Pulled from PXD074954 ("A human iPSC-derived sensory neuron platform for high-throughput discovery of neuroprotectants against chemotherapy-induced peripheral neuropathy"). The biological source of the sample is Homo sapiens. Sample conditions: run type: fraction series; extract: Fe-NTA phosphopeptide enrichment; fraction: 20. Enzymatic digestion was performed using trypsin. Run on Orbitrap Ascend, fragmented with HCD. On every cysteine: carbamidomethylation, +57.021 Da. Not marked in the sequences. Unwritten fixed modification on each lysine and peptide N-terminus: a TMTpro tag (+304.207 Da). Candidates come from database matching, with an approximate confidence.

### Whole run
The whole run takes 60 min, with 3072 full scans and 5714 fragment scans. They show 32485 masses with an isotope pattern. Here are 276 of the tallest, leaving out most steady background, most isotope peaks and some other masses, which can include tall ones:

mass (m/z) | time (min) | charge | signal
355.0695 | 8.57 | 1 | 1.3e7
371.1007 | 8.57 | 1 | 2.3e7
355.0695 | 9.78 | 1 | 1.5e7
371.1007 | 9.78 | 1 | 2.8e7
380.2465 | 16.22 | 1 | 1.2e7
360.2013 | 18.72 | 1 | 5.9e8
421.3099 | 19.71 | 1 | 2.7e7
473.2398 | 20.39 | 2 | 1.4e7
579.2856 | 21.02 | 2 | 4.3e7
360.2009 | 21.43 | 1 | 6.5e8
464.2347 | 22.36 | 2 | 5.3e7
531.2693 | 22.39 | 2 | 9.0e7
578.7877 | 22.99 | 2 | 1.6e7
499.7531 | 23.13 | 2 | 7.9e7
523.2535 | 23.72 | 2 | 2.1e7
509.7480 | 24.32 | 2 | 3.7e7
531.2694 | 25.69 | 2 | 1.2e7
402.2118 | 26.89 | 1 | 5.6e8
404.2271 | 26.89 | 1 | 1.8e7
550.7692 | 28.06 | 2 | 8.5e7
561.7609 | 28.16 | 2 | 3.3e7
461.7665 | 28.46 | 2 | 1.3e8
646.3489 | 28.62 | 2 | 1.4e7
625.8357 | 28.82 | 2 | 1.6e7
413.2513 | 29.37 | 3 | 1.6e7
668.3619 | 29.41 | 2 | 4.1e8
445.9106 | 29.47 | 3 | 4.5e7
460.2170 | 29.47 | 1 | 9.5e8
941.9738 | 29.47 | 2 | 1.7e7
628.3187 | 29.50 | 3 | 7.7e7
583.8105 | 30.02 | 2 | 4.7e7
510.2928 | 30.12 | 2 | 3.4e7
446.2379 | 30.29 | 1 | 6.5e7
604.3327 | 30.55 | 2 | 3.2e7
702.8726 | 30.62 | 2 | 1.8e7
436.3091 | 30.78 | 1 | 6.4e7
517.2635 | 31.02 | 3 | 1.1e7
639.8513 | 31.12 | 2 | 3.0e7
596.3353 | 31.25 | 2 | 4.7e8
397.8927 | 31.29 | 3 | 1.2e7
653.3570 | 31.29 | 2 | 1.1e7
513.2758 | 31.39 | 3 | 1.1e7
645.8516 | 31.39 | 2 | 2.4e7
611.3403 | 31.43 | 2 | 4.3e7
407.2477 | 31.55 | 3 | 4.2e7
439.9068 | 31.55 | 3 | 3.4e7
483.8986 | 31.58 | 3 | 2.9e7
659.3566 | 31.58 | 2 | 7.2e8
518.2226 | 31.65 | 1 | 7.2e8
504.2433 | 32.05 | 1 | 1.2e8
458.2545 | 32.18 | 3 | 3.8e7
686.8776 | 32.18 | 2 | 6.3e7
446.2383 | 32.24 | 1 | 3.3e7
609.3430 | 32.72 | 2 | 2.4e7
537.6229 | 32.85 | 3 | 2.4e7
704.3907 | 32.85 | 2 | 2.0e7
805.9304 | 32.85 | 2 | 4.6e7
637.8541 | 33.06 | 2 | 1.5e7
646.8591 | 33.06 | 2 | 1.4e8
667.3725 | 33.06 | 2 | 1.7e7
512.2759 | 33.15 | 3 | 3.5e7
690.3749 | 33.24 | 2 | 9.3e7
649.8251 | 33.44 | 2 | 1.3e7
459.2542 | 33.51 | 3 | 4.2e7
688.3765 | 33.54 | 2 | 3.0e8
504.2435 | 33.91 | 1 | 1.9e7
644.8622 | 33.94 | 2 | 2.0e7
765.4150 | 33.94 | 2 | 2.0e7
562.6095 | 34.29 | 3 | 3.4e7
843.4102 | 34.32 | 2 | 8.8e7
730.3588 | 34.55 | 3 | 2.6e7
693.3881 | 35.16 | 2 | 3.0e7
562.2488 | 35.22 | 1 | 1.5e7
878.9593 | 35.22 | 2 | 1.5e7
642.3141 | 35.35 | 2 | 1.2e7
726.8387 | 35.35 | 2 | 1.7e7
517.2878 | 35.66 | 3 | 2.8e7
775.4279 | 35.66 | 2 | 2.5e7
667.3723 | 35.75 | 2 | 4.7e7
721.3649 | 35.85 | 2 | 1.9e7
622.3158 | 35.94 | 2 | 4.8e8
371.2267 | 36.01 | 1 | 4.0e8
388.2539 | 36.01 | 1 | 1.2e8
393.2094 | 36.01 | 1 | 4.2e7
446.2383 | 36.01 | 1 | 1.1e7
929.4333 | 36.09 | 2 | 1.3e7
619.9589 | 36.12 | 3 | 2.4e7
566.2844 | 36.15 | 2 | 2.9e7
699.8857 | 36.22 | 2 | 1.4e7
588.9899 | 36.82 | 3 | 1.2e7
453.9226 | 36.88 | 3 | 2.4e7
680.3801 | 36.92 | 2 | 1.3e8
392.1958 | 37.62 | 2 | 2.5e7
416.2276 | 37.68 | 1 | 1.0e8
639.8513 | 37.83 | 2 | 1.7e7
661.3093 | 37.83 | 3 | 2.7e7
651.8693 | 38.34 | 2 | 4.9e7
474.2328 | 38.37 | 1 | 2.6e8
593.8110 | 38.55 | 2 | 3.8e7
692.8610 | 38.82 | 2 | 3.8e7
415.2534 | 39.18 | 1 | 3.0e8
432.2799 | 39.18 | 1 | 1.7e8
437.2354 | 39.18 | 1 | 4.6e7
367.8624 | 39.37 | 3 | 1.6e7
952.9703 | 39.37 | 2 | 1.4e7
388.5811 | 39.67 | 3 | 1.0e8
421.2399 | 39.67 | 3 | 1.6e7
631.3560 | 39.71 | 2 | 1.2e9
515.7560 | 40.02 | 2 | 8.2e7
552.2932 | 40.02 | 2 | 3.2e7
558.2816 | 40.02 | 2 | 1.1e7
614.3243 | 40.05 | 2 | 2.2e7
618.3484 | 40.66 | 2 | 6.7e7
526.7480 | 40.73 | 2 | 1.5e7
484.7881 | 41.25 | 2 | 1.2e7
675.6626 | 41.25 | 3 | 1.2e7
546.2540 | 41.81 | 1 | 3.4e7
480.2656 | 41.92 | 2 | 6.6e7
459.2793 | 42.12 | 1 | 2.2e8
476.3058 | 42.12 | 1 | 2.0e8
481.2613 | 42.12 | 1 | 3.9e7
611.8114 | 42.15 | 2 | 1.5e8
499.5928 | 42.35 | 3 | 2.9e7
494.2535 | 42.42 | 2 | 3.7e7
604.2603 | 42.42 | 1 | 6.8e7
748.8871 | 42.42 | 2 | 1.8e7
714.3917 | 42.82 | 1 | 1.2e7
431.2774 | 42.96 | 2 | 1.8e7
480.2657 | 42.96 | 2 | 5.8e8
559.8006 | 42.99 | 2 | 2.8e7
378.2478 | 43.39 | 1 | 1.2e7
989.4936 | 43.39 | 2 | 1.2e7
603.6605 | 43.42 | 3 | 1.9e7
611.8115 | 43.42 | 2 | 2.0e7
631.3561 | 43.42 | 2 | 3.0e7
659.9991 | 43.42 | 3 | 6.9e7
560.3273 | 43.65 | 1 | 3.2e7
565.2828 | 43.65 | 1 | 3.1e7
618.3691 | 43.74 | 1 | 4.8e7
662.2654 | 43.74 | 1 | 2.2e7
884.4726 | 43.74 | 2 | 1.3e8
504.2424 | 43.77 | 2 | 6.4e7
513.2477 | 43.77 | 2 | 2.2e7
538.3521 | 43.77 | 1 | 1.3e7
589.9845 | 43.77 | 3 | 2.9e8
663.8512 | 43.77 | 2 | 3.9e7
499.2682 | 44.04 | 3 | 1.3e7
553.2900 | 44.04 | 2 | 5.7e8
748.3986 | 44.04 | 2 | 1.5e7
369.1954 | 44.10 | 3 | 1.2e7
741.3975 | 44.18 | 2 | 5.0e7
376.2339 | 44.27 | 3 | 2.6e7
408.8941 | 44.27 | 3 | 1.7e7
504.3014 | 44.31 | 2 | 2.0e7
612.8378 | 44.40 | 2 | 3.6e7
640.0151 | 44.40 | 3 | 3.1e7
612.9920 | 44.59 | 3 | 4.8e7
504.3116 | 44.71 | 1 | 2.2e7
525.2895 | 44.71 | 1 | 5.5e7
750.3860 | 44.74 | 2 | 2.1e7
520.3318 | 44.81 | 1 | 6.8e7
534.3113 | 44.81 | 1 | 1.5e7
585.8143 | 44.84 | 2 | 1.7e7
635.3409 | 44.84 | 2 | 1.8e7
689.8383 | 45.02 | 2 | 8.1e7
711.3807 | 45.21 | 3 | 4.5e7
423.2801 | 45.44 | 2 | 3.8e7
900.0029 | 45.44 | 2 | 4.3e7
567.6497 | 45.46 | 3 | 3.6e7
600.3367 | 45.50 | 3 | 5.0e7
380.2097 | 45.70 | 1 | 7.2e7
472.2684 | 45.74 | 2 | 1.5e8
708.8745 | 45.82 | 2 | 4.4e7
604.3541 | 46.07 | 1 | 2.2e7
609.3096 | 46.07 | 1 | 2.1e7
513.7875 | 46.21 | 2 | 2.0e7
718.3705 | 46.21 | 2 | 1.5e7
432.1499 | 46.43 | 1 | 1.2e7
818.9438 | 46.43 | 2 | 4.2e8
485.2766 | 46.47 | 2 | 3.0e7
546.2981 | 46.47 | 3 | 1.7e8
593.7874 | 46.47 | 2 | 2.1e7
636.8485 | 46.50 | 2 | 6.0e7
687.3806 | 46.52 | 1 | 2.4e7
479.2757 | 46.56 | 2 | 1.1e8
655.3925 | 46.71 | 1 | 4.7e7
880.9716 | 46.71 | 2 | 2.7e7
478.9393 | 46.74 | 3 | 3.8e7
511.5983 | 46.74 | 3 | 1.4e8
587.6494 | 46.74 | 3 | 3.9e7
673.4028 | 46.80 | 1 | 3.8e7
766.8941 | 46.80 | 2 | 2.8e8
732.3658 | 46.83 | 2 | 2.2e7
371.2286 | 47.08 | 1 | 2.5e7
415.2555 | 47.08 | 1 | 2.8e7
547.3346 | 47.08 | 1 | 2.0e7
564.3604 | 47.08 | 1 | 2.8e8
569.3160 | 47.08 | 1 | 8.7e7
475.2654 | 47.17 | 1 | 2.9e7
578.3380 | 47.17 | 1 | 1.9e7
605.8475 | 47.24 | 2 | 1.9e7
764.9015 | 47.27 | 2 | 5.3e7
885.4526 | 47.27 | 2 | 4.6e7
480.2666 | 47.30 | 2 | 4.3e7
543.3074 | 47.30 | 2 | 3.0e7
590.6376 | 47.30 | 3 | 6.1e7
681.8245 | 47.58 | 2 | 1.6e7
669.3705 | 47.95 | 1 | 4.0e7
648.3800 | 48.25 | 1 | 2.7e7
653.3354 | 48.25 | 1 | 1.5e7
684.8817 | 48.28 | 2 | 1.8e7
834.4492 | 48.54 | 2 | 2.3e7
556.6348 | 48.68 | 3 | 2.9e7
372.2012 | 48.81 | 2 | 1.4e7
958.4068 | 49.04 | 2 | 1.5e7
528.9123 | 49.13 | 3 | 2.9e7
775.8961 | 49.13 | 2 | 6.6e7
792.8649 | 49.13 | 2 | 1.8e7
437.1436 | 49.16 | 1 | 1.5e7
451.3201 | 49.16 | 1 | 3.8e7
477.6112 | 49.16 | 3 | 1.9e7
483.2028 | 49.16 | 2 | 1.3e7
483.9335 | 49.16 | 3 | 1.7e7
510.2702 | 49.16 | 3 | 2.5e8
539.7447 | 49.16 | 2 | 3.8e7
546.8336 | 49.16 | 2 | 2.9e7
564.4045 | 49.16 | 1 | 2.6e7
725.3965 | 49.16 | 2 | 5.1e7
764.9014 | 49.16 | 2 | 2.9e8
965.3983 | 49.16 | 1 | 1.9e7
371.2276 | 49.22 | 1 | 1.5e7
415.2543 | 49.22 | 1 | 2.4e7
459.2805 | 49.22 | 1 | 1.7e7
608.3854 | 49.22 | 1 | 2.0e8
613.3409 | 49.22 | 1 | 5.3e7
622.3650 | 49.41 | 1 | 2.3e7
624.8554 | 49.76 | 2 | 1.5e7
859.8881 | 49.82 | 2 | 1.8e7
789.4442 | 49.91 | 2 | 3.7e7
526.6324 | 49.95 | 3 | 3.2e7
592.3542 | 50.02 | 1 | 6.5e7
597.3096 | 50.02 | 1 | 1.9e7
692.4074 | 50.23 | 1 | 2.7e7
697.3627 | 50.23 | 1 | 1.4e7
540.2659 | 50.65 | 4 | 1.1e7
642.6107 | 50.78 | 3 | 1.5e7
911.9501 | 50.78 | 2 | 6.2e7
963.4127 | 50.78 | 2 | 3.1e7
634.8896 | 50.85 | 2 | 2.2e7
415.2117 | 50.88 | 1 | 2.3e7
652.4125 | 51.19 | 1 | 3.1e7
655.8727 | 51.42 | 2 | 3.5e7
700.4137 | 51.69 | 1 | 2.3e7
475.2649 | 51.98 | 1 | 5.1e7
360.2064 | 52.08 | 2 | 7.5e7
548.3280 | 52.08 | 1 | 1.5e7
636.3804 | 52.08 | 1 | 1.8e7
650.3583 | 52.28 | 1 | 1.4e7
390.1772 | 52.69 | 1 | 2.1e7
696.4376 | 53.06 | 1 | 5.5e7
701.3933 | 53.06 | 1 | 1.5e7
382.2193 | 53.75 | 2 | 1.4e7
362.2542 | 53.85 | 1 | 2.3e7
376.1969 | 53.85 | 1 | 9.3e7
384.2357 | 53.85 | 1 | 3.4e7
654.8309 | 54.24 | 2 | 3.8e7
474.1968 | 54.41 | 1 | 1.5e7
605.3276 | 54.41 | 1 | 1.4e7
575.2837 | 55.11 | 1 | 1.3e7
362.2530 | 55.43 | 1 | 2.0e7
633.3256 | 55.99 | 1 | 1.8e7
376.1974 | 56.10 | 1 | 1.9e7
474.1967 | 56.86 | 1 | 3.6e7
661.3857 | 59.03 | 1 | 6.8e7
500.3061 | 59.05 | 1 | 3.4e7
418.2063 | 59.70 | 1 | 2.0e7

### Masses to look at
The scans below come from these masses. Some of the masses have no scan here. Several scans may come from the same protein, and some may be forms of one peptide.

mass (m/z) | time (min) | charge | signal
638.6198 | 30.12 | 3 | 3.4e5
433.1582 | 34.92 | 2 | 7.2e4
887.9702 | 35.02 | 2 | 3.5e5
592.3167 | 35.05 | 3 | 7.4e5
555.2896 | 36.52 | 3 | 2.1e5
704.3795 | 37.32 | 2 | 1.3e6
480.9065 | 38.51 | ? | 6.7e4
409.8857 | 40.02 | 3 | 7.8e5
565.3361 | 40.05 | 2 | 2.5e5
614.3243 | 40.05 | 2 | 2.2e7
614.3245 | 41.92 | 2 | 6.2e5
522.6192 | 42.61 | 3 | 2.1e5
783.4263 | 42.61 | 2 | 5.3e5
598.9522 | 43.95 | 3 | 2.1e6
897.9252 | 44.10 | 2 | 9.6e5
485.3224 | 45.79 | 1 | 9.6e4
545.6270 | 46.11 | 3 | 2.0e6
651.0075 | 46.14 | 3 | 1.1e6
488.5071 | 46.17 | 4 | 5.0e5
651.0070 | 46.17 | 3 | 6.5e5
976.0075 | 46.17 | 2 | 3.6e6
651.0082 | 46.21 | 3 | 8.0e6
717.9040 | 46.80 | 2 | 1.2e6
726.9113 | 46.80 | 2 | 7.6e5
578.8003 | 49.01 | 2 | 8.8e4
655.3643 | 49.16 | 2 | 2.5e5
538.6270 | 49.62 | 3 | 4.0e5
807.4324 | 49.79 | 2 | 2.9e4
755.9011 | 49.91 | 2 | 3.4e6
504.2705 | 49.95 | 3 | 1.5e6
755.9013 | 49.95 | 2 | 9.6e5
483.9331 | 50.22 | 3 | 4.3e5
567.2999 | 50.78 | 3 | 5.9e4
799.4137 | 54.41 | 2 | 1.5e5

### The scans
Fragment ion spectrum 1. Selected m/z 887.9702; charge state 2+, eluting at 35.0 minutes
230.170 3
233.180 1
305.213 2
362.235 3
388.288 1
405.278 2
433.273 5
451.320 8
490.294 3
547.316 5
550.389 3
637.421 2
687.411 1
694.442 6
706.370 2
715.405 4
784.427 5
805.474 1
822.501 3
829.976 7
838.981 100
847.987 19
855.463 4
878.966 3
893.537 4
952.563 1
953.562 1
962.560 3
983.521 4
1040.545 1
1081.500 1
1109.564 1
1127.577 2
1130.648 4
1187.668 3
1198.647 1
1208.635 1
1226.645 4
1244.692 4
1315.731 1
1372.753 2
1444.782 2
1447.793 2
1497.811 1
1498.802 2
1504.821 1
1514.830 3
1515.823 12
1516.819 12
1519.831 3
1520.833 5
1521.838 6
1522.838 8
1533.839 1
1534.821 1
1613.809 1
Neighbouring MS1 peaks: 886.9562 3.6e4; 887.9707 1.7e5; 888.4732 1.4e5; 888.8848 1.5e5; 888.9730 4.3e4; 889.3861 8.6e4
Shortlist:
- GAGGPAS[+79.9663]AQGSVK | high
From: Mediator of RNA polymerase II transcription subunit 13 (MED13, Q9UHV7)
Peaks accounted for: precursor-H3PO4²⁺ = 838.98; y1 = 451.32; y4 = 694.44; b7-H3PO4 = 784.43; b4 = 547.32; b2 = 433.27; y11-H3PO4 = 1244.69; y9-H3PO4 = 1130.65; b9-H3PO4 = 983.52; y6 = 893.54; b12-H3PO4 = 1226.65; b6 = 715.41; b8-H3PO4 = 855.46; b1 = 362.24; b3 = 490.29; y7-H3PO4 = 962.56; precursor-H2O²⁺ = 878.97; y2 = 550.39; y10-H3PO4 = 1187.67; y5 = 822.50; cleaved tag = 305.21; b11-H3PO4 = 1127.58; y3 = 637.42; a2 = 405.28; y12-H3PO4 = 1315.73; b10-H3PO4 = 1040.55; y5-NH3 = 805.47; b9 = 1081.50; a6 = 687.41

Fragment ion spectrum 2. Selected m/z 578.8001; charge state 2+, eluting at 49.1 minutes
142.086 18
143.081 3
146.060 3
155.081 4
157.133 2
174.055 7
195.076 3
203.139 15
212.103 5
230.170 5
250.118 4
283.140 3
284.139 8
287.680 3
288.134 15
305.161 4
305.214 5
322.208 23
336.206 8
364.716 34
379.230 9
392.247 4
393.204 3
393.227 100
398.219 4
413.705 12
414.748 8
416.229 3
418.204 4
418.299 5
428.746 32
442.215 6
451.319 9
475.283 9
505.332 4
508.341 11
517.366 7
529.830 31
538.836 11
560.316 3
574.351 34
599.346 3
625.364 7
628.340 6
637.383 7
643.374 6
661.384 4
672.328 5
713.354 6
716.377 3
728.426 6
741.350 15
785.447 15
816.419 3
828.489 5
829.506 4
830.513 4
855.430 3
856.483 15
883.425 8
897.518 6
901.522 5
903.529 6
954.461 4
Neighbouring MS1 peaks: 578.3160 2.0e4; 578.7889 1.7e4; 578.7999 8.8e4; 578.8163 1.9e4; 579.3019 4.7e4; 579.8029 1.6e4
Shortlist:
- SLS[+79.9663]PGGAAL | high
From: RNA-binding protein 15 (RBM15, Q96T37)
Peaks accounted for: b3-H3PO4 = 574.35; b7-H3PO4 = 856.48; b6-H3PO4 = 785.45; y2 = 203.14; b6 = 883.43; b5-H3PO4 = 728.43; cleaved tag = 305.21; b3 = 672.33; b1 = 392.25; b2 = 505.33; b7 = 954.46; a6 = 855.43

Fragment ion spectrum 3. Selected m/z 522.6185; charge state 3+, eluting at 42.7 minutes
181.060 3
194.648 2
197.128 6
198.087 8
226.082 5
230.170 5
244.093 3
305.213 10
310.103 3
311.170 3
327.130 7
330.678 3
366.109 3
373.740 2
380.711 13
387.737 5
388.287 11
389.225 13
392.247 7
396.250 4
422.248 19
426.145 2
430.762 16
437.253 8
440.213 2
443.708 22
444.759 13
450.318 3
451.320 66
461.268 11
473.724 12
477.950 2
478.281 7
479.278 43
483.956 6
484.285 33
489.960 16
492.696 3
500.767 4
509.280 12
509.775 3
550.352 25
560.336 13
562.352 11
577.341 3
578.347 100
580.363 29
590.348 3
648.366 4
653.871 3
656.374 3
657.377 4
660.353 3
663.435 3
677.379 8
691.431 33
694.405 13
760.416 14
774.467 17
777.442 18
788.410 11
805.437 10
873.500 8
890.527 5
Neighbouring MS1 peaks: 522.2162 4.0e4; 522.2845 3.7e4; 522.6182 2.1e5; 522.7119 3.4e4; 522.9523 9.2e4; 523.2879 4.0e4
Shortlist:
- SSVLT[+79.9663]NEK | high
From: Sorbin and SH3 domain-containing protein 1 (SORBS1, Q9BX66)
Peaks accounted for: b3 = 578.35; y1 = 451.32; b2 = 479.28; b4 = 691.43; y2 = 580.36; a3 = 550.35; y4-H3PO4 = 777.44; b5-H3PO4 = 774.47; precursor-H3PO4³⁺ = 489.96; y4-H3PO4²⁺ = 389.23; y3 = 694.41; b3-H2O = 560.34; b2-H2O = 461.27; y2-H2O = 562.35; cleaved tag = 305.21; y3-NH3 = 677.38; b1 = 392.25; int(NE-H2O) = 226.08; y5-H3PO4 = 890.53; a4 = 663.44; int(NE) = 244.09

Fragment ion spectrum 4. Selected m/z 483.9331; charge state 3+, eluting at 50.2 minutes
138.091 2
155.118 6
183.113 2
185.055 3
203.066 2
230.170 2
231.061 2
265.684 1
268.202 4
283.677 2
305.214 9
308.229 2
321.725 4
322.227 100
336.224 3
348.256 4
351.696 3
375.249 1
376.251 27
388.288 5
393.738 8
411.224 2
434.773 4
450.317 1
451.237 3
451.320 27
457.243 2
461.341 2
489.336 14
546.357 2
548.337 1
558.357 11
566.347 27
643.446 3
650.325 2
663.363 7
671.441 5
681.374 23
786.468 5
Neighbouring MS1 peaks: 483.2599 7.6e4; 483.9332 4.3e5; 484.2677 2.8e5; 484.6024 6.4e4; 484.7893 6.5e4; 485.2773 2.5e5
Shortlist:
- ALS[+79.9663]LDDK | high
From: Phosphatidylinositol polyphosphate 5-phosphatase type IV (INPP5E, Q9NRR6)
Peaks accounted for: y1 = 451.32; b1 = 376.25; y2 = 566.35; y3 = 681.37; b2 = 489.34; b3-H3PO4 = 558.36; cleaved tag = 305.21; y3-H2O = 663.36; b4-H3PO4 = 671.44; b5-H3PO4 = 786.47; a1 = 348.26; y2²⁺ = 283.68; int(DD-CO) = 203.07; a2 = 461.34; int(DD) = 231.06; y2-H2O = 548.34

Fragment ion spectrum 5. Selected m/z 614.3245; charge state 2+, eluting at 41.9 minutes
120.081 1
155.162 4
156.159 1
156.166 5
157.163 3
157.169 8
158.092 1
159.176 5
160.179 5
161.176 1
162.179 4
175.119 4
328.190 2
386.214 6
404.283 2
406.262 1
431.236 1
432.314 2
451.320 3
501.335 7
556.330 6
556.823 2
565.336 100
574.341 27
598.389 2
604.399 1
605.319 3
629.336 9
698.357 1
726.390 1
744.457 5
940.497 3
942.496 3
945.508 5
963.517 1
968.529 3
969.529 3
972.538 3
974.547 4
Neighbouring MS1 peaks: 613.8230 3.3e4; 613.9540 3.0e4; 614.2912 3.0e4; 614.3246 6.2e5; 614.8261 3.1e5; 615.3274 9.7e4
Shortlist:
- VSLAS[+79.9663]PNR | fairly high
From: Uncharacterized protein KIAA1958 (KIAA1958, Q8N8K9)
Peaks accounted for: precursor-H3PO4²⁺ = 565.34; y3 = 386.21; b5-H3PO4 = 744.46; y1 = 175.12; precursor-H2O²⁺ = 605.32; b1 = 404.28; y7-H3PO4 = 726.39; b3 = 604.40; y1-NH3 = 158.09

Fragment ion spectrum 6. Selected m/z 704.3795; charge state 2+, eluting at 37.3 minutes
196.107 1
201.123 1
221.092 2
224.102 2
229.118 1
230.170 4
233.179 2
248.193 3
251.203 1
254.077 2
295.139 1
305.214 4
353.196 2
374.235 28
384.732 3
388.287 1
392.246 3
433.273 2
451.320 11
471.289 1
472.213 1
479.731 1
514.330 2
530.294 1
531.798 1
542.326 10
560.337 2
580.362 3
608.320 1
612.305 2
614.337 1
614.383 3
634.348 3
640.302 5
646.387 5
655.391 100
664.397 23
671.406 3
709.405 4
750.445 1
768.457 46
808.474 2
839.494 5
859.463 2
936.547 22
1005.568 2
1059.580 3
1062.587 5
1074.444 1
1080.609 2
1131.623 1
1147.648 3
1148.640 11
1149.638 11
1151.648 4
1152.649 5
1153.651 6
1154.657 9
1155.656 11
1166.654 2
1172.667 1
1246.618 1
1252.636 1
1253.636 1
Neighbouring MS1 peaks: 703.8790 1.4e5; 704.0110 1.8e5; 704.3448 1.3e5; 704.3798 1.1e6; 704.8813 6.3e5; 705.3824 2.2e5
Shortlist:
- S[+79.9663]PAPGYK | high
From: Zinc finger protein 668 (ZNF668, Q96K58)
Peaks accounted for: precursor-H3PO4²⁺ = 655.39; y4 = 768.46; y6 = 936.55; y1 = 451.32; b3-H3PO4 = 542.33; b3 = 640.30; y5 = 839.49; cleaved tag = 305.21; y4²⁺ = 384.73; y2 = 614.38; y3 = 671.41; b6-H3PO4 = 859.46; int(GY) = 221.09; a3 = 612.31; b1 = 472.21; y4-H2O = 750.45; b2-H3PO4 = 471.29

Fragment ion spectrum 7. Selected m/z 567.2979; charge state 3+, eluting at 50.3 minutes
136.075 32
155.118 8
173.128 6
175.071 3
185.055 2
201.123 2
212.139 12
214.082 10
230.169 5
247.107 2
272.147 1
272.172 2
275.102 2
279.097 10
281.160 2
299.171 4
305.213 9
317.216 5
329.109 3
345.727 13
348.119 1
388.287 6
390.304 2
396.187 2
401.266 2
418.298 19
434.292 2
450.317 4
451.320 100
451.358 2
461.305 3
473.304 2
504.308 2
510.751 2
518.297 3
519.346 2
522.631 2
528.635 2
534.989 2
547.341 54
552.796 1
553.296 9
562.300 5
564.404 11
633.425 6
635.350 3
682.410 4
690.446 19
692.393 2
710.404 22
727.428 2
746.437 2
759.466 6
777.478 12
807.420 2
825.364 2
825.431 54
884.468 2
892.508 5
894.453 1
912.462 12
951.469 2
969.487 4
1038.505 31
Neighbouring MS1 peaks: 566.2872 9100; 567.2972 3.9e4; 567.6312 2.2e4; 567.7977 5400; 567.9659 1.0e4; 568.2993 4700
Shortlist:
- LEYDSGS[+79.9663]LK | high
From: Neuron navigator 1 (NAV1, Q8NEY1)
Peaks accounted for: y1 = 451.32; b2 = 547.34; b4 = 825.43; immonium Y = 136.08; b7-H3PO4 = 1038.51; b3 = 710.40; y4-H3PO4 = 690.45; b1 = 418.30; y4-H3PO4²⁺ = 345.73; b5 = 912.46; y5-H3PO4 = 777.48; y2 = 564.40; int(YD) = 279.10; cleaved tag = 305.21; y3-H3PO4 = 633.43; y6-H3PO4 = 892.51; y3-H3PO4²⁺ = 317.22; a3 = 682.41; b6 = 969.49; a5 = 884.47; a1 = 390.30; b3-H2O = 692.39; y1-NH3 = 434.29; a2 = 519.35; b6-H2O = 951.47; b4-H2O = 807.42; b5-H2O = 894.45

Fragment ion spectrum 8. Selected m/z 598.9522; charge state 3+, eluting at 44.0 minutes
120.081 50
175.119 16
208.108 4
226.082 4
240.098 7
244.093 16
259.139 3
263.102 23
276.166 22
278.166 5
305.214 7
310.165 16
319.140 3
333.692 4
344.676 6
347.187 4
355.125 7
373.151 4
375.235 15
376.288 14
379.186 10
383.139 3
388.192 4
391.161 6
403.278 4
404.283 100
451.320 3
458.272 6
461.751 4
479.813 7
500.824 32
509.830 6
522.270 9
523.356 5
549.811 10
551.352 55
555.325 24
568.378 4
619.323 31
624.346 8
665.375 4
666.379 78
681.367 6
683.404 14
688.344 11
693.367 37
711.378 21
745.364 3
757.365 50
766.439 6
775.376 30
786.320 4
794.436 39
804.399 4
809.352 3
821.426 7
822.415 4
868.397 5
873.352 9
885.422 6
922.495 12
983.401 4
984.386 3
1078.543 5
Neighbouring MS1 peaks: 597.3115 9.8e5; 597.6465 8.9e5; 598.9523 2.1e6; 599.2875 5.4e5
Shortlist:
- VFDQQSS[+79.9663]PM[+15.9949]VTR | high
From: Phosphatidylinositol 3,4,5-trisphosphate 5-phosphatase 2 (INPPL1, O15357)
Peaks accounted for: b1 = 404.28; b3 = 666.38; b2 = 551.35; immonium F = 120.08; b4 = 794.44; y5 = 619.32; y7-H3PO4 = 775.38; y5-CH4SO = 555.33; int(FD) = 263.10; y2 = 276.17; y1 = 175.12; y5²⁺ = 310.17; int(DQ) = 244.09; y3 = 375.24; a1 = 376.29; b5 = 922.50; y6-H3PO4 = 688.34; y7 = 873.35; y4 = 522.27; cleaved tag = 305.21; y4-CH4SO = 458.27; y6-H3PO4²⁺ = 344.68; int(FDQ) = 391.16; a4 = 766.44; y5-CH4SO²⁺ = 278.17; a2 = 523.36; b7-H3PO4 = 1078.54; y7-H3PO4²⁺ = 388.19; y6 = 786.32; y8-H2O = 983.40; y8-NH3 = 984.39; y7-CH4SO = 809.35; y2-NH3 = 259.14

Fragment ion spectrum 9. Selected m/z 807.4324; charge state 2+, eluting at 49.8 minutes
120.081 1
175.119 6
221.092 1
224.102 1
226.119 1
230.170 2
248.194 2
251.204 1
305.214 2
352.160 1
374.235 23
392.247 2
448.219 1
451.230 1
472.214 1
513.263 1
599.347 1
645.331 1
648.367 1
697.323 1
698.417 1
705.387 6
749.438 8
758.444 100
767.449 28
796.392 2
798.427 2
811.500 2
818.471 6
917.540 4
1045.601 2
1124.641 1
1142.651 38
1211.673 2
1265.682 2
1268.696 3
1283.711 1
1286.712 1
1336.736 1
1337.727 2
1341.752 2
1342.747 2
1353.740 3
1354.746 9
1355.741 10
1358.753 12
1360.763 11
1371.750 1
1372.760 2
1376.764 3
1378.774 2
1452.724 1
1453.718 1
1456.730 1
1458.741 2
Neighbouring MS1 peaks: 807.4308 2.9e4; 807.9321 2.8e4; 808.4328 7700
Shortlist:
- S[+79.9663]PQVLGSSLSVR | high
From: B-cell CLL/lymphoma 9-like protein (BCL9L, Q86UU0)
Peaks accounted for: precursor-H3PO4²⁺ = 758.44; y11 = 1142.65; y8 = 818.47; y1 = 175.12; y7 = 705.39; y9 = 917.54; precursor-H2O²⁺ = 798.43; b5-H3PO4 = 811.50; b4 = 796.39; cleaved tag = 305.21; y10 = 1045.60; b3-H3PO4 = 599.35; b4-H3PO4 = 698.42; b1 = 472.21; y11-H2O = 1124.64; b3 = 697.32; int(PQ) = 226.12; y6 = 648.37

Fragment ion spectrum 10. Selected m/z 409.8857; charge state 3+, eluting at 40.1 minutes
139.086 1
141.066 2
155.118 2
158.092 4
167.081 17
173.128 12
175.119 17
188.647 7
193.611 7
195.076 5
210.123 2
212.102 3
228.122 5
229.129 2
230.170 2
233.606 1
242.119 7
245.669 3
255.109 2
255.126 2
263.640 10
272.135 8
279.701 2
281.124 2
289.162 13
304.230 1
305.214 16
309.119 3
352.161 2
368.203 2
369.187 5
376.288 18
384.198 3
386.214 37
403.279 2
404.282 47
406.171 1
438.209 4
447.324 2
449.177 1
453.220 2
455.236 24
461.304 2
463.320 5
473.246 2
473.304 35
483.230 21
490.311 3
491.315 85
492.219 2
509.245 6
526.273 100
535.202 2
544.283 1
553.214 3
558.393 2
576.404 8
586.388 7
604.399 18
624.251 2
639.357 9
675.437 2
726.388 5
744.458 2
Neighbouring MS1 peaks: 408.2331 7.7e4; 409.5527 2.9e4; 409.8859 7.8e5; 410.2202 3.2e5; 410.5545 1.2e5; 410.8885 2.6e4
The same neutral mass as scan 5, in a different charge state, but 2 min earlier. The peaks in common include scan 5's b1, b3, y1 and y3.
Shortlist:
- VSLAS[+79.9663]PNR | high
From: Uncharacterized protein KIAA1958 (KIAA1958, Q8N8K9)
Peaks accounted for: y5-H3PO4 = 526.27; b2 = 491.32; b1 = 404.28; y3 = 386.21; b2-H2O = 473.30; y4-H3PO4 = 455.24; b3 = 604.40; a1 = 376.29; y1 = 175.12; cleaved tag = 305.21; y2 = 289.16; y5-H3PO4²⁺ = 263.64; y6-H3PO4 = 639.36; a3 = 576.40; y2-NH3 = 272.14; y3²⁺ = 193.61; b3-H2O = 586.39; y3-NH3 = 369.19; a2 = 463.32; y7-H3PO4 = 726.39; y4-H3PO4²⁺ = 228.12; y1-NH3 = 158.09; int(PN) = 212.10; y4 = 553.21; y5 = 624.25; y4-H2O = 535.20; y3-H2O = 368.20; b5-H3PO4 = 744.46; b4 = 675.44; int(LAS[+79.9663]P) = 449.18

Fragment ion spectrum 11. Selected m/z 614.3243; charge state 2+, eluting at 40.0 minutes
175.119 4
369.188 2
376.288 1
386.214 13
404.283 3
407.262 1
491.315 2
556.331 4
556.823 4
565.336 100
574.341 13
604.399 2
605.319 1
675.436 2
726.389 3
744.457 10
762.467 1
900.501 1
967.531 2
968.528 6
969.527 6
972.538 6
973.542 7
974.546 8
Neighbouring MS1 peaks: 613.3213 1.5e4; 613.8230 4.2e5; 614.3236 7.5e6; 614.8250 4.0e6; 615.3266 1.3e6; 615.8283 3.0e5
Same precursor as scan 5, but 2 min earlier. Recurring here: that scan's b1, b3, y1 and y3.
Shortlist:
- VSLAS[+79.9663]PNR | high
From: Uncharacterized protein KIAA1958 (KIAA1958, Q8N8K9)
Peaks accounted for: precursor-H3PO4²⁺ = 565.34; y3 = 386.21; b5-H3PO4 = 744.46; y1 = 175.12; b1 = 404.28; y7-H3PO4 = 726.39; b3 = 604.40; b2 = 491.32; b4 = 675.44; y3-NH3 = 369.19; a1 = 376.29; precursor-H2O²⁺ = 605.32

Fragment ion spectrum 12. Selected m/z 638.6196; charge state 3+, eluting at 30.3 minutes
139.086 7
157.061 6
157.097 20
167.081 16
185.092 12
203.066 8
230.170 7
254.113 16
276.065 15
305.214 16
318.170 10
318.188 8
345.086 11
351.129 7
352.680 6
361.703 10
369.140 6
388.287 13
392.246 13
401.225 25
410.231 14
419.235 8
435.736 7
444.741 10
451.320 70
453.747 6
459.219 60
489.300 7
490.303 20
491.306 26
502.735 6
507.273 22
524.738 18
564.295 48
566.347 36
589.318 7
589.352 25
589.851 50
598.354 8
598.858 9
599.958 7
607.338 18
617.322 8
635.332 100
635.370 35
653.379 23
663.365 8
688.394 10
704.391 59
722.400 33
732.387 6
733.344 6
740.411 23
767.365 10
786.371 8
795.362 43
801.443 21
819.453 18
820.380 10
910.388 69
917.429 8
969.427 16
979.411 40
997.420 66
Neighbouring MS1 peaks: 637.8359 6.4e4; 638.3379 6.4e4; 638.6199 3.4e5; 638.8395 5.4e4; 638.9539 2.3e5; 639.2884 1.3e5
Shortlist:
- SDGACDSPSS[+79.9663]DK | medium
- SDGACDSPS[+79.9663]SDK | very low
The site of the modification is ambiguous.
From: Tyrosine-protein kinase BAZ1B (BAZ1B, Q9UIG0)
Fragments explained for the leading candidate: b4 = 635.33; y1 = 451.32; b6 = 910.39; b7 = 997.42; y5²⁺ = 459.22; b3 = 564.30; b5 = 795.36; b7-H2O = 979.41; y2 = 566.35; y3-H3PO4 = 635.37; y4-H3PO4 = 722.40; b2 = 507.27; int(SP-CO) = 157.10; a4 = 607.34; y5-H3PO4 = 819.45; int(SP-H2O) = 167.08; a7 = 969.43; cleaved tag = 305.21; int(CD) = 276.07; y5-H3PO4²⁺ = 410.23; b1 = 392.25; int(SP) = 185.09; y4 = 820.38; y4-H3PO4²⁺ = 361.70; a5 = 767.37; b4-H2O = 617.32; y3-H3PO4²⁺ = 318.19; y5 = 917.43; int(DS) = 203.07; y3 = 733.34; y6²⁺ = 502.74; y6-H3PO4²⁺ = 453.75

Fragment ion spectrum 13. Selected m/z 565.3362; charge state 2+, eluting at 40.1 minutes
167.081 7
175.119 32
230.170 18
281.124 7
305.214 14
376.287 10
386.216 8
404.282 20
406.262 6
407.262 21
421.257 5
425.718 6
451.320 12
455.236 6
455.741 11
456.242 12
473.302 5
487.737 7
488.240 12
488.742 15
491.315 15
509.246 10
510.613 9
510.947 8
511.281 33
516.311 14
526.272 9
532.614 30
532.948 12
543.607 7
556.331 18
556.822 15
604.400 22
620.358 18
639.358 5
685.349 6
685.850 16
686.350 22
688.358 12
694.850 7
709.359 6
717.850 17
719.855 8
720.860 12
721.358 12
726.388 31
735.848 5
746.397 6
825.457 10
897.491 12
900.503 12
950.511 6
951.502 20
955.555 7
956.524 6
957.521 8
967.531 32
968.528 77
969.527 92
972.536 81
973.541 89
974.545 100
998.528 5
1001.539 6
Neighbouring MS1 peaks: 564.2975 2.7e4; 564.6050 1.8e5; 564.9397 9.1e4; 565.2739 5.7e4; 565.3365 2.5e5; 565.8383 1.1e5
Compared with scan 11, this peptide measures about 97.98 Da lighter. Recurring here: that scan's b1, b2, b3, y1 and y3.
Shortlist:
- VSLAS[-18.0106]PNR | fairly high
From: Uncharacterized protein KIAA1958 (KIAA1958, Q8N8K9)
Peaks accounted for: y1 = 175.12; y7 = 726.39; b3 = 604.40; b1 = 404.28; precursor-H2O²⁺ = 556.33; b2 = 491.32; precursor-NH3²⁺ = 556.82; cleaved tag = 305.21; a1 = 376.29; y5-NH3 = 509.25; y5 = 526.27; y3 = 386.22; b7 = 955.56; y7-NH3 = 709.36; y4 = 455.24; b2-H2O = 473.30; y6 = 639.36

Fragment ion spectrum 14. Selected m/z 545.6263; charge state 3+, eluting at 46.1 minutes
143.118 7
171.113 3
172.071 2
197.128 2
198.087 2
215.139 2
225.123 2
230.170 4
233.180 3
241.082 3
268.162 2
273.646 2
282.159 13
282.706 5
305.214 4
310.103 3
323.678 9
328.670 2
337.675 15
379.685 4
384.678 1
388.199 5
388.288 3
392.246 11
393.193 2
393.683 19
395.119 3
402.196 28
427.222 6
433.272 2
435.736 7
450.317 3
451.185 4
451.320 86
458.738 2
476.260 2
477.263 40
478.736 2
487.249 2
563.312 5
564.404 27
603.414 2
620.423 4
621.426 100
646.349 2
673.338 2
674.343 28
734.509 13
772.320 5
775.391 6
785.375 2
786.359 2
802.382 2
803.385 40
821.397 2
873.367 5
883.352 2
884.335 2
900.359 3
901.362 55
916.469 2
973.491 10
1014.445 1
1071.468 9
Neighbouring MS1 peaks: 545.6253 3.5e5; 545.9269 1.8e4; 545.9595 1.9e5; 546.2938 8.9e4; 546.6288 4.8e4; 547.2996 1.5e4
Shortlist:
- DS[+79.9663]GQELGIK | medium
Peaks accounted for: y3 = 621.43; y1 = 451.32; b5 = 901.36; b5-H3PO4 = 803.39; b4-H3PO4 = 674.34; y2 = 564.40; y4 = 734.51; a1 = 392.25; b7-H3PO4 = 973.49; b7 = 1071.47; int(LG-CO) = 143.12; a5 = 873.37; b4 = 772.32; y2²⁺ = 282.71; cleaved tag = 305.21; int(LG) = 171.11; b6-H3PO4 = 916.47; b5-H2O = 883.35; y3-H2O = 603.41; b5-NH3 = 884.34; b6 = 1014.45

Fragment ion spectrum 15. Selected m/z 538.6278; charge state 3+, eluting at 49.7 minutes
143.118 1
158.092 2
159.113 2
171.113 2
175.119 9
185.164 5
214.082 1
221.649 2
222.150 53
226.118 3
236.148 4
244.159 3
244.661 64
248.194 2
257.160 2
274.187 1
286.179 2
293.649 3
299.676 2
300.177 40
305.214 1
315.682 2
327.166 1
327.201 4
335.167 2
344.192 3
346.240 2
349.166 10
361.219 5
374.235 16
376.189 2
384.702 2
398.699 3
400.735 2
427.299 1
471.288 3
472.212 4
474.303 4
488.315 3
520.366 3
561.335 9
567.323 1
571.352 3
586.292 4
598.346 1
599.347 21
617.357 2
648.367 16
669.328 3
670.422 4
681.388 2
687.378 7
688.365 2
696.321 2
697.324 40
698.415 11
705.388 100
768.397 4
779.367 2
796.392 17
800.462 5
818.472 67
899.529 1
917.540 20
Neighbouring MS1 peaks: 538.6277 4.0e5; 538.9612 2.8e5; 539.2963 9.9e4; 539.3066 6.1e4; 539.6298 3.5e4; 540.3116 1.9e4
The same neutral mass as scan 9, at another charge and at about the same time. Shared peaks include that scan's b1, b3, b4, y1, y6, y7, y8 and y9.
Shortlist:
- S[+79.9663]PQVLGSSLSVR | fairly high
From: B-cell CLL/lymphoma 9-like protein (BCL9L, Q86UU0)
Peaks accounted for: y7 = 705.39; y8 = 818.47; b3 = 697.32; b3-H3PO4 = 599.35; y9 = 917.54; b4 = 796.39; y6 = 648.37; b4-H3PO4 = 698.42; y5 = 561.34; y1 = 175.12; y7-H2O = 687.38; y3 = 361.22; y8-H2O = 800.46; y4 = 474.30; a4 = 768.40; b1 = 472.21; y3-NH3 = 344.19; int(PQ) = 226.12; a3 = 669.33; b2-H3PO4 = 471.29; y8-H2O²⁺ = 400.74; b4-NH3 = 779.37; int(LG) = 171.11; y1-NH3 = 158.09; y6-H2O²⁺ = 315.68; y2-NH3 = 257.16; y7-NH3 = 688.37; y2 = 274.19; y9-H2O = 899.53; cleaved tag = 305.21; int(LG-CO) = 143.12

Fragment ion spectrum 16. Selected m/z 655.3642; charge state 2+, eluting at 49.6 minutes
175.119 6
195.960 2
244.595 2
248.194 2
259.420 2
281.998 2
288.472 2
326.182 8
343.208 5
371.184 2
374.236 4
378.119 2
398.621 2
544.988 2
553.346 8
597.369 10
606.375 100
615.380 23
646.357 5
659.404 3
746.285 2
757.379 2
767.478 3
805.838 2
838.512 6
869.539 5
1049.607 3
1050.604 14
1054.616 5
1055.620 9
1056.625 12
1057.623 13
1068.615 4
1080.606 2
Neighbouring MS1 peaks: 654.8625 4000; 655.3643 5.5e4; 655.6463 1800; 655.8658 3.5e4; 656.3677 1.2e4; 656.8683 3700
Shortlist:
- S[+79.9663]ATLPLPAR | high
From: Sorbin and SH3 domain-containing protein 1 (SORBS1, Q9BX66)
Peaks accounted for: precursor-H3PO4²⁺ = 606.38; y3-NH3 = 326.18; y5 = 553.35; y8 = 838.51; y1 = 175.12; precursor-H2O²⁺ = 646.36; y3 = 343.21; b6-H3PO4 = 869.54; b4-H3PO4 = 659.40; y7 = 767.48; b4 = 757.38

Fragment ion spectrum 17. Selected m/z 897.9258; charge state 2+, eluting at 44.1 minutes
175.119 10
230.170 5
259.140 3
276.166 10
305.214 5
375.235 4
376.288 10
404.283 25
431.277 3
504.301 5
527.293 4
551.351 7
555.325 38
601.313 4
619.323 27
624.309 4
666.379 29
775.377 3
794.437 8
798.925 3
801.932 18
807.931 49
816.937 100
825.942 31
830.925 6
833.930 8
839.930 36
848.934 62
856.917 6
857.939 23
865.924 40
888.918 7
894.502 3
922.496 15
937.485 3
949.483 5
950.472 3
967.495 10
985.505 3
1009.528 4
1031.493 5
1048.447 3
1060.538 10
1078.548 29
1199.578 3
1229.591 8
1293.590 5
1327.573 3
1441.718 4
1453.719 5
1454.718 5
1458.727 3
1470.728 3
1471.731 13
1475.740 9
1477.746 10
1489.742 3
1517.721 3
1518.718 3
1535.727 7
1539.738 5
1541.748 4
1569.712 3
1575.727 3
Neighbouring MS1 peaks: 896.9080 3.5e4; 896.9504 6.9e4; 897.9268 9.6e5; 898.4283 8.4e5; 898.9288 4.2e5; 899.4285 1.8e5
The same neutral mass as scan 8, at another charge and at about the same time. Recurring here: that scan's b2, b3, b4, b5, y1, y2, y3 and y5.
Shortlist:
- VFDQQSS[+79.9663]PM[+15.9949]VTR | high
From: Phosphatidylinositol 3,4,5-trisphosphate 5-phosphatase 2 (INPPL1, O15357)
Peaks accounted for: precursor-H3PO4²⁺ = 848.93; precursor-CH4SO²⁺ = 865.92; y5-CH4SO = 555.33; b3 = 666.38; b7-H3PO4 = 1078.55; y5 = 619.32; b1 = 404.28; b5 = 922.50; y1 = 175.12; y2 = 276.17; a1 = 376.29; b4 = 794.44; b2 = 551.35; precursor-H2O²⁺ = 888.92; cleaved tag = 305.21; y9-H3PO4 = 1031.49; y11-H3PO4 = 1293.59; y5-H2O = 601.31; y3 = 375.24; b6 = 1009.53; y2-NH3 = 259.14; y7-H3PO4 = 775.38; y11-CH4SO = 1327.57; a5 = 894.50

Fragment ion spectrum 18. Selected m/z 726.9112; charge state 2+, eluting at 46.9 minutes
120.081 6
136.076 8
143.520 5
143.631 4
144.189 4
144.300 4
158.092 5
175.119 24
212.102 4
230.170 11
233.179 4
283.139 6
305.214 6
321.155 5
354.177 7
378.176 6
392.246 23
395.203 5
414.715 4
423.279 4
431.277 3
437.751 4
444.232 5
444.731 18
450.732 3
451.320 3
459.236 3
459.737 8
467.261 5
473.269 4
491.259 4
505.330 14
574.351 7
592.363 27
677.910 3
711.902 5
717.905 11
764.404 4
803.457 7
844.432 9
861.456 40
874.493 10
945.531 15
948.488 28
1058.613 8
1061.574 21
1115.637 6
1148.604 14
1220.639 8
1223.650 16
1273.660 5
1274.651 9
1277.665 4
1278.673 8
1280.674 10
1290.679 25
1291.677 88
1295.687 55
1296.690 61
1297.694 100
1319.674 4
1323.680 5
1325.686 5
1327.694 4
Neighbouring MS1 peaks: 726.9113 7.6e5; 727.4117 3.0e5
Shortlist:
- SLSPGGAALGYR | high
From: RNA-binding protein 15 (RBM15, Q96T37)
Peaks accounted for: y9 = 861.46; y10 = 948.49; b3 = 592.36; y1 = 175.12; b1 = 392.25; y11 = 1061.57; b8 = 945.53; b2 = 505.33; precursor-H2O²⁺ = 717.91; b7 = 874.49; y9-NH3 = 844.43; immonium Y = 136.08; b9 = 1058.61; b3-H2O = 574.35; b6 = 803.46; int(PGGAA) = 354.18; cleaved tag = 305.21; int(PGGA) = 283.14; b10 = 1115.64; y3-NH3 = 378.18; y1-NH3 = 158.09; y3 = 395.20; y2-NH3 = 321.16; int(PGGAAL) = 467.26; y4-NH3 = 491.26; y8 = 764.40; int(PGG) = 212.10

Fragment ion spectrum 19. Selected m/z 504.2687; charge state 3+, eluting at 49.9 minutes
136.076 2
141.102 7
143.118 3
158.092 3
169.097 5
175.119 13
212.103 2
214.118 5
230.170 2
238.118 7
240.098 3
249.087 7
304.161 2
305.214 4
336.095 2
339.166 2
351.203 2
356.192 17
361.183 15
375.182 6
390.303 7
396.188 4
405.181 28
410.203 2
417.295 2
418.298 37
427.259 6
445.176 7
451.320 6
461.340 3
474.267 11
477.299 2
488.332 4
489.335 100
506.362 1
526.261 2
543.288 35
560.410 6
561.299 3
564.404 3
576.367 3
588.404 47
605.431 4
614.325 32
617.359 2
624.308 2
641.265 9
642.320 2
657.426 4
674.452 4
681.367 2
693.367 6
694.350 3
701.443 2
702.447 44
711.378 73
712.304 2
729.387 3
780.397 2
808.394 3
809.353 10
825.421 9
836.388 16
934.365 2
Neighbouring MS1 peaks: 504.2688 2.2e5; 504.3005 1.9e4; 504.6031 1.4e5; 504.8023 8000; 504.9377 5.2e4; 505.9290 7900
Shortlist:
- IAVNPAS[+79.9663]LGER | high
From: Disks large homolog 5 (DLG5, Q8TDM6)
Peaks accounted for: b2 = 489.34; y7-H3PO4 = 711.38; b3 = 588.40; b4 = 702.45; b1 = 418.30; y5-H3PO4 = 543.29; y6-H3PO4 = 614.33; y7²⁺ = 405.18; y7-H3PO4²⁺ = 356.19; y3 = 361.18; y1 = 175.12; y4 = 474.27; y7 = 809.35; y5 = 641.27; y8-H3PO4 = 825.42; int(PA-CO) = 141.10; a1 = 390.30; a3 = 560.41; int(PA) = 169.10; int(VN) = 214.12; cleaved tag = 305.21; a4 = 674.45; y1-NH3 = 158.09; a2 = 461.34; y6 = 712.30; y2 = 304.16; int(NP) = 212.10; int(PAS[+79.9663]) = 336.10

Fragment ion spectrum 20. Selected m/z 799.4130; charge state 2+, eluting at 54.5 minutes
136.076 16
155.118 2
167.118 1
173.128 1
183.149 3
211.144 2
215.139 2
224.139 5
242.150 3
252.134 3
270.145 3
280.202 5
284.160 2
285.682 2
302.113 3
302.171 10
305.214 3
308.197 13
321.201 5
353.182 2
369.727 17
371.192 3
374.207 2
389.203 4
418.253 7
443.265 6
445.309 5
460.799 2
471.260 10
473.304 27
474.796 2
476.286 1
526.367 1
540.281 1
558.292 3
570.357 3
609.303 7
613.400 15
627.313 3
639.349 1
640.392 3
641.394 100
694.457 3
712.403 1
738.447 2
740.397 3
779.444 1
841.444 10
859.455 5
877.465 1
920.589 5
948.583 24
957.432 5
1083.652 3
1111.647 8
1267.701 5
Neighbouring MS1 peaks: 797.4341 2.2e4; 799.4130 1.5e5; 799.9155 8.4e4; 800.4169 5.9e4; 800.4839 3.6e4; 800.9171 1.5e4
Shortlist:
- PAPAPPLYSS[+79.9663]LT | low
- PAPAPPLYS[+79.9663]SLT | very low
- PAPAPPLYSSLT[+79.9663] | very low
The site of the modification is ambiguous.
From: Disintegrin and metalloproteinase domain-containing protein 9 (ADAM9, Q13443)
Fragments explained for the leading candidate: b4 = 641.39; b2 = 473.30; b7 = 948.58; immonium Y = 136.08; a4 = 613.40; int(PPL) = 308.20; int(PPLY) = 471.26; y3-H3PO4 = 302.17; b8 = 1111.65; y8 = 957.43; b10-H3PO4 = 1267.70; y8-H3PO4 = 859.46; a7 = 920.59; a2 = 445.31; y4-H3PO4 = 389.20; a8 = 1083.65; b3 = 570.36; cleaved tag = 305.21; int(PPLYS) = 558.29; int(PL-CO) = 183.15; int(PL) = 211.14; b5 = 738.45; int(PLY) = 374.21; y2-H2O = 215.14; int(PAPPLY) = 639.35; int(PAPPL) = 476.29

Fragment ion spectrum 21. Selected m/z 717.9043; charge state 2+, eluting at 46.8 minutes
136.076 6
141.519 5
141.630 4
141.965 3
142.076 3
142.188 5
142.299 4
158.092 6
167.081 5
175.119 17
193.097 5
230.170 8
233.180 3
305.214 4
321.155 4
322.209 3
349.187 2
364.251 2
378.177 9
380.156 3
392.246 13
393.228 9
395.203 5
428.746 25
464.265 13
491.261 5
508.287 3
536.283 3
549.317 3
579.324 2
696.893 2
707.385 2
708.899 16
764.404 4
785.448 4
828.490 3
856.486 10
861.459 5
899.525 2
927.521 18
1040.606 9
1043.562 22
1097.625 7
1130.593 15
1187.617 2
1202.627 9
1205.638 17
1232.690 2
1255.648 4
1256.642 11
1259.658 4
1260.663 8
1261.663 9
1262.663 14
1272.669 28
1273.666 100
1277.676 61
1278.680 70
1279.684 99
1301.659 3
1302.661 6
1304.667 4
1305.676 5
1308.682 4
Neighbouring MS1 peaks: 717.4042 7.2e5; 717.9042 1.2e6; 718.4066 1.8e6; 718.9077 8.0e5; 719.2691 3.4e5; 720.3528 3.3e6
Relative to scan 18, the neutral mass is about 18.01 Da lighter. Shared peaks include that scan's b1, y1, y3, y8 and y9. Moved by the same mass: that scan's b6 to 785.45, b7 to 856.49, b8 to 927.52, b9 to 1040.61, b10 to 1097.63.
Shortlist:
- SLS[-18.0106]PGGAALGYR | fairly high
From: RNA-binding protein 15 (RBM15, Q96T37)
Peaks accounted for: y11 = 1043.56; b8 = 927.52; y1 = 175.12; precursor-H2O²⁺ = 708.90; b1 = 392.25; b7 = 856.49; b9 = 1040.61; y3-NH3 = 378.18; b10 = 1097.63; immonium Y = 136.08; y1-NH3 = 158.09; y9 = 861.46; y4-NH3 = 491.26; y3 = 395.20; y2-NH3 = 321.16; y8 = 764.40; b6 = 785.45; cleaved tag = 305.21; y4 = 508.29; a7 = 828.49; y7 = 707.39; a1 = 364.25; y5 = 579.32; a8 = 899.53

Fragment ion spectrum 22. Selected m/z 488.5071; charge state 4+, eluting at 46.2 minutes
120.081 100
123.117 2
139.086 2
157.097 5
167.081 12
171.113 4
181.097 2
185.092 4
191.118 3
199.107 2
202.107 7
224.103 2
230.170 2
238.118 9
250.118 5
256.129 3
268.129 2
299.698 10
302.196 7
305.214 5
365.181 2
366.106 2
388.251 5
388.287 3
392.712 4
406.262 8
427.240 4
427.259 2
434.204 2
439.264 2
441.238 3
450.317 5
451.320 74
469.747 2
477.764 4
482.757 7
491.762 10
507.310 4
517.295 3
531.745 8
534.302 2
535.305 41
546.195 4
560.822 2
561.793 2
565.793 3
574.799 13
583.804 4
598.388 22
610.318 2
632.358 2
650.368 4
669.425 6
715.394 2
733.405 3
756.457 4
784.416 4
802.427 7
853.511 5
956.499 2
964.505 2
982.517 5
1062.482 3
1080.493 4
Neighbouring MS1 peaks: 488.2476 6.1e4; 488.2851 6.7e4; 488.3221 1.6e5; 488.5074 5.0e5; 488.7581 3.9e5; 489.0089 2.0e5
Shortlist:
- TEPTS[+79.9663]PTPSAFK | high
From: Proline and serine-rich protein 1 (PROSER1, Q86XN7)
Peaks accounted for: immonium F = 120.08; y1 = 451.32; b2 = 535.31; y2 = 598.39; int(PS-H2O) = 167.08; y2²⁺ = 299.70; int(PSA-H2O) = 238.12; b1 = 406.26; b5-H3PO4 = 802.43; y3 = 669.43; int(PS-CO) = 157.10; cleaved tag = 305.21; y5 = 853.51; b7-H2O = 1080.49; int(PT-CO) = 171.11; y4 = 756.46; a2 = 507.31; int(PS) = 185.09; int(PSA) = 256.13; b4 = 733.41; b2-H2O = 517.30; int(PT-H2O) = 181.10; y5²⁺ = 427.26; b4-H2O = 715.39; int(PTS[+79.9663]) = 366.11; int(PT) = 199.11; y8-H3PO4²⁺ = 560.82; b3 = 632.36

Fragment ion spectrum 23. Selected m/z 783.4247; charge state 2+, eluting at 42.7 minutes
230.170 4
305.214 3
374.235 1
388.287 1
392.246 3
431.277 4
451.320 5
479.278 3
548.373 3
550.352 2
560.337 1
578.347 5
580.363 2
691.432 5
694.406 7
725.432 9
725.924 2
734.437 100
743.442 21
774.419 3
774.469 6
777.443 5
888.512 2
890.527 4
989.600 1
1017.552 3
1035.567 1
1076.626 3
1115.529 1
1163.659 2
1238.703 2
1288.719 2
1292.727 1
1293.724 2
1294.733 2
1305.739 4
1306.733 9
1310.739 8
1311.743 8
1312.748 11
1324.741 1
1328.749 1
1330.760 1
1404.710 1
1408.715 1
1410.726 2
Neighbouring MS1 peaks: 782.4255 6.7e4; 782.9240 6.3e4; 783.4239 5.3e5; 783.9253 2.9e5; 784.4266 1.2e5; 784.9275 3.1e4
Same neutral mass as scan 3, at another charge and at about the same time. Recurring here: scan 3's b1, b2, b3, b4, y1, y2 and y3.
Shortlist:
- SSVLT[+79.9663]NEK | high
From: Sorbin and SH3 domain-containing protein 1 (SORBS1, Q9BX66)
Peaks accounted for: precursor-H3PO4²⁺ = 734.44; y3 = 694.41; b5-H3PO4 = 774.47; b4 = 691.43; y4-H3PO4 = 777.44; y1 = 451.32; b3 = 578.35; y5-H3PO4 = 890.53; b1 = 392.25; b7-H3PO4 = 1017.55; cleaved tag = 305.21; precursor-H2O²⁺ = 774.42; b2 = 479.28; y7-H3PO4 = 1076.63; y2 = 580.36; b6-H3PO4 = 888.51; a3 = 550.35; b3-H2O = 560.34; b7 = 1115.53; y6-H3PO4 = 989.60

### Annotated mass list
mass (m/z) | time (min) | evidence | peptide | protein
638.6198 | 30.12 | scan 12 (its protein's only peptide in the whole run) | SDGACDSPSS[+79.9663]DK (site uncertain) | BAZ1B (rests on one peptide)
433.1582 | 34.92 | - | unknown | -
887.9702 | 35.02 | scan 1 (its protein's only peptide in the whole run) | GAGGPAS[+79.9663]AQGSVK | MED13 (rests on one peptide)
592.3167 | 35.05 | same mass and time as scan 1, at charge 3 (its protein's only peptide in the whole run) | GAGGPAS[+79.9663]AQGSVK | MED13 (rests on one peptide)
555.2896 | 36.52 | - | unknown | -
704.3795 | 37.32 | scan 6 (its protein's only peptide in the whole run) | S[+79.9663]PAPGYK | ZNF668 (rests on one peptide)
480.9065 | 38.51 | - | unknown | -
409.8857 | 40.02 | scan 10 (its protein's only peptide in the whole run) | VSLAS[+79.9663]PNR | KIAA1958 (rests on one peptide)
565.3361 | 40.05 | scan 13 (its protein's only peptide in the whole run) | VSLAS[-18.0106]PNR | KIAA1958 (rests on one peptide)
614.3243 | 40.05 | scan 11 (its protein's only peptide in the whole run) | VSLAS[+79.9663]PNR | KIAA1958 (rests on one peptide)
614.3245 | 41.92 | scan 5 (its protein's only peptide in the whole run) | VSLAS[+79.9663]PNR | KIAA1958 (rests on one peptide)
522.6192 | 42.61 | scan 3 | SSVLT[+79.9663]NEK | SORBS1
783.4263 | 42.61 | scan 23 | SSVLT[+79.9663]NEK | SORBS1
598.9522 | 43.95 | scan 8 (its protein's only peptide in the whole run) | VFDQQSS[+79.9663]PM[+15.9949]VTR | INPPL1 (rests on one peptide)
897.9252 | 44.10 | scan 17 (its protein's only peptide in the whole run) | VFDQQSS[+79.9663]PM[+15.9949]VTR | INPPL1 (rests on one peptide)
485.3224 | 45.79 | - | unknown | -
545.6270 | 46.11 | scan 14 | DS[+79.9663]GQELGIK (uncertain) | -
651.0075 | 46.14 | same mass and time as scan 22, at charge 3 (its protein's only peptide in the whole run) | TEPTS[+79.9663]PTPSAFK | PROSER1 (rests on one peptide)
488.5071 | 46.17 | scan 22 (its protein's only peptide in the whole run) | TEPTS[+79.9663]PTPSAFK | PROSER1 (rests on one peptide)
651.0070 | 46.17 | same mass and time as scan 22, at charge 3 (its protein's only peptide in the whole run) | TEPTS[+79.9663]PTPSAFK | PROSER1 (rests on one peptide)
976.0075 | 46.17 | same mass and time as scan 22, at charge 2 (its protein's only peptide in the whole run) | TEPTS[+79.9663]PTPSAFK | PROSER1 (rests on one peptide)
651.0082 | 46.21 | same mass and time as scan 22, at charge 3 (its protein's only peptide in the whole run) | TEPTS[+79.9663]PTPSAFK | PROSER1 (rests on one peptide)
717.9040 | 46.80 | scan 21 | SLS[-18.0106]PGGAALGYR | RBM15
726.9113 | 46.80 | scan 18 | SLSPGGAALGYR | RBM15
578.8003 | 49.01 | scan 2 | SLS[+79.9663]PGGAAL | RBM15
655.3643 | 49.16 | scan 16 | S[+79.9663]ATLPLPAR | SORBS1
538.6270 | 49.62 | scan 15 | S[+79.9663]PQVLGSSLSVR | BCL9L
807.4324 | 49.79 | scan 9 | S[+79.9663]PQVLGSSLSVR | BCL9L
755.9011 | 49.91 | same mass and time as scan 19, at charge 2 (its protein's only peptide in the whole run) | IAVNPAS[+79.9663]LGER | DLG5 (rests on one peptide)
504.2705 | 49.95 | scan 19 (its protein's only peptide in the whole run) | IAVNPAS[+79.9663]LGER | DLG5 (rests on one peptide)
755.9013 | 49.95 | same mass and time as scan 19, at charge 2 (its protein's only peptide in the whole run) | IAVNPAS[+79.9663]LGER | DLG5 (rests on one peptide)
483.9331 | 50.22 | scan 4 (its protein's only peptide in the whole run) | ALS[+79.9663]LDDK | INPP5E (rests on one peptide)
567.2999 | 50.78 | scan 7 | LEYDSGS[+79.9663]LK | NAV1
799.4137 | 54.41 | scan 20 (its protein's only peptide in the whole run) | PAPAPPLYSS[+79.9663]LT (site uncertain) | ADAM9 (rests on one peptide)

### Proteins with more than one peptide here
- Scans 2, 18 and 21: 2 peptides of RNA-binding protein 15 (RBM15, Q96T37). These scans cover residues 292-303 of its 977 residues.
- Scans 3, 16 and 23: 2 peptides of Sorbin and SH3 domain-containing protein 1 (SORBS1, Q9BX66). These scans cover residues 495-503 and 543-550 of its 1292 residues.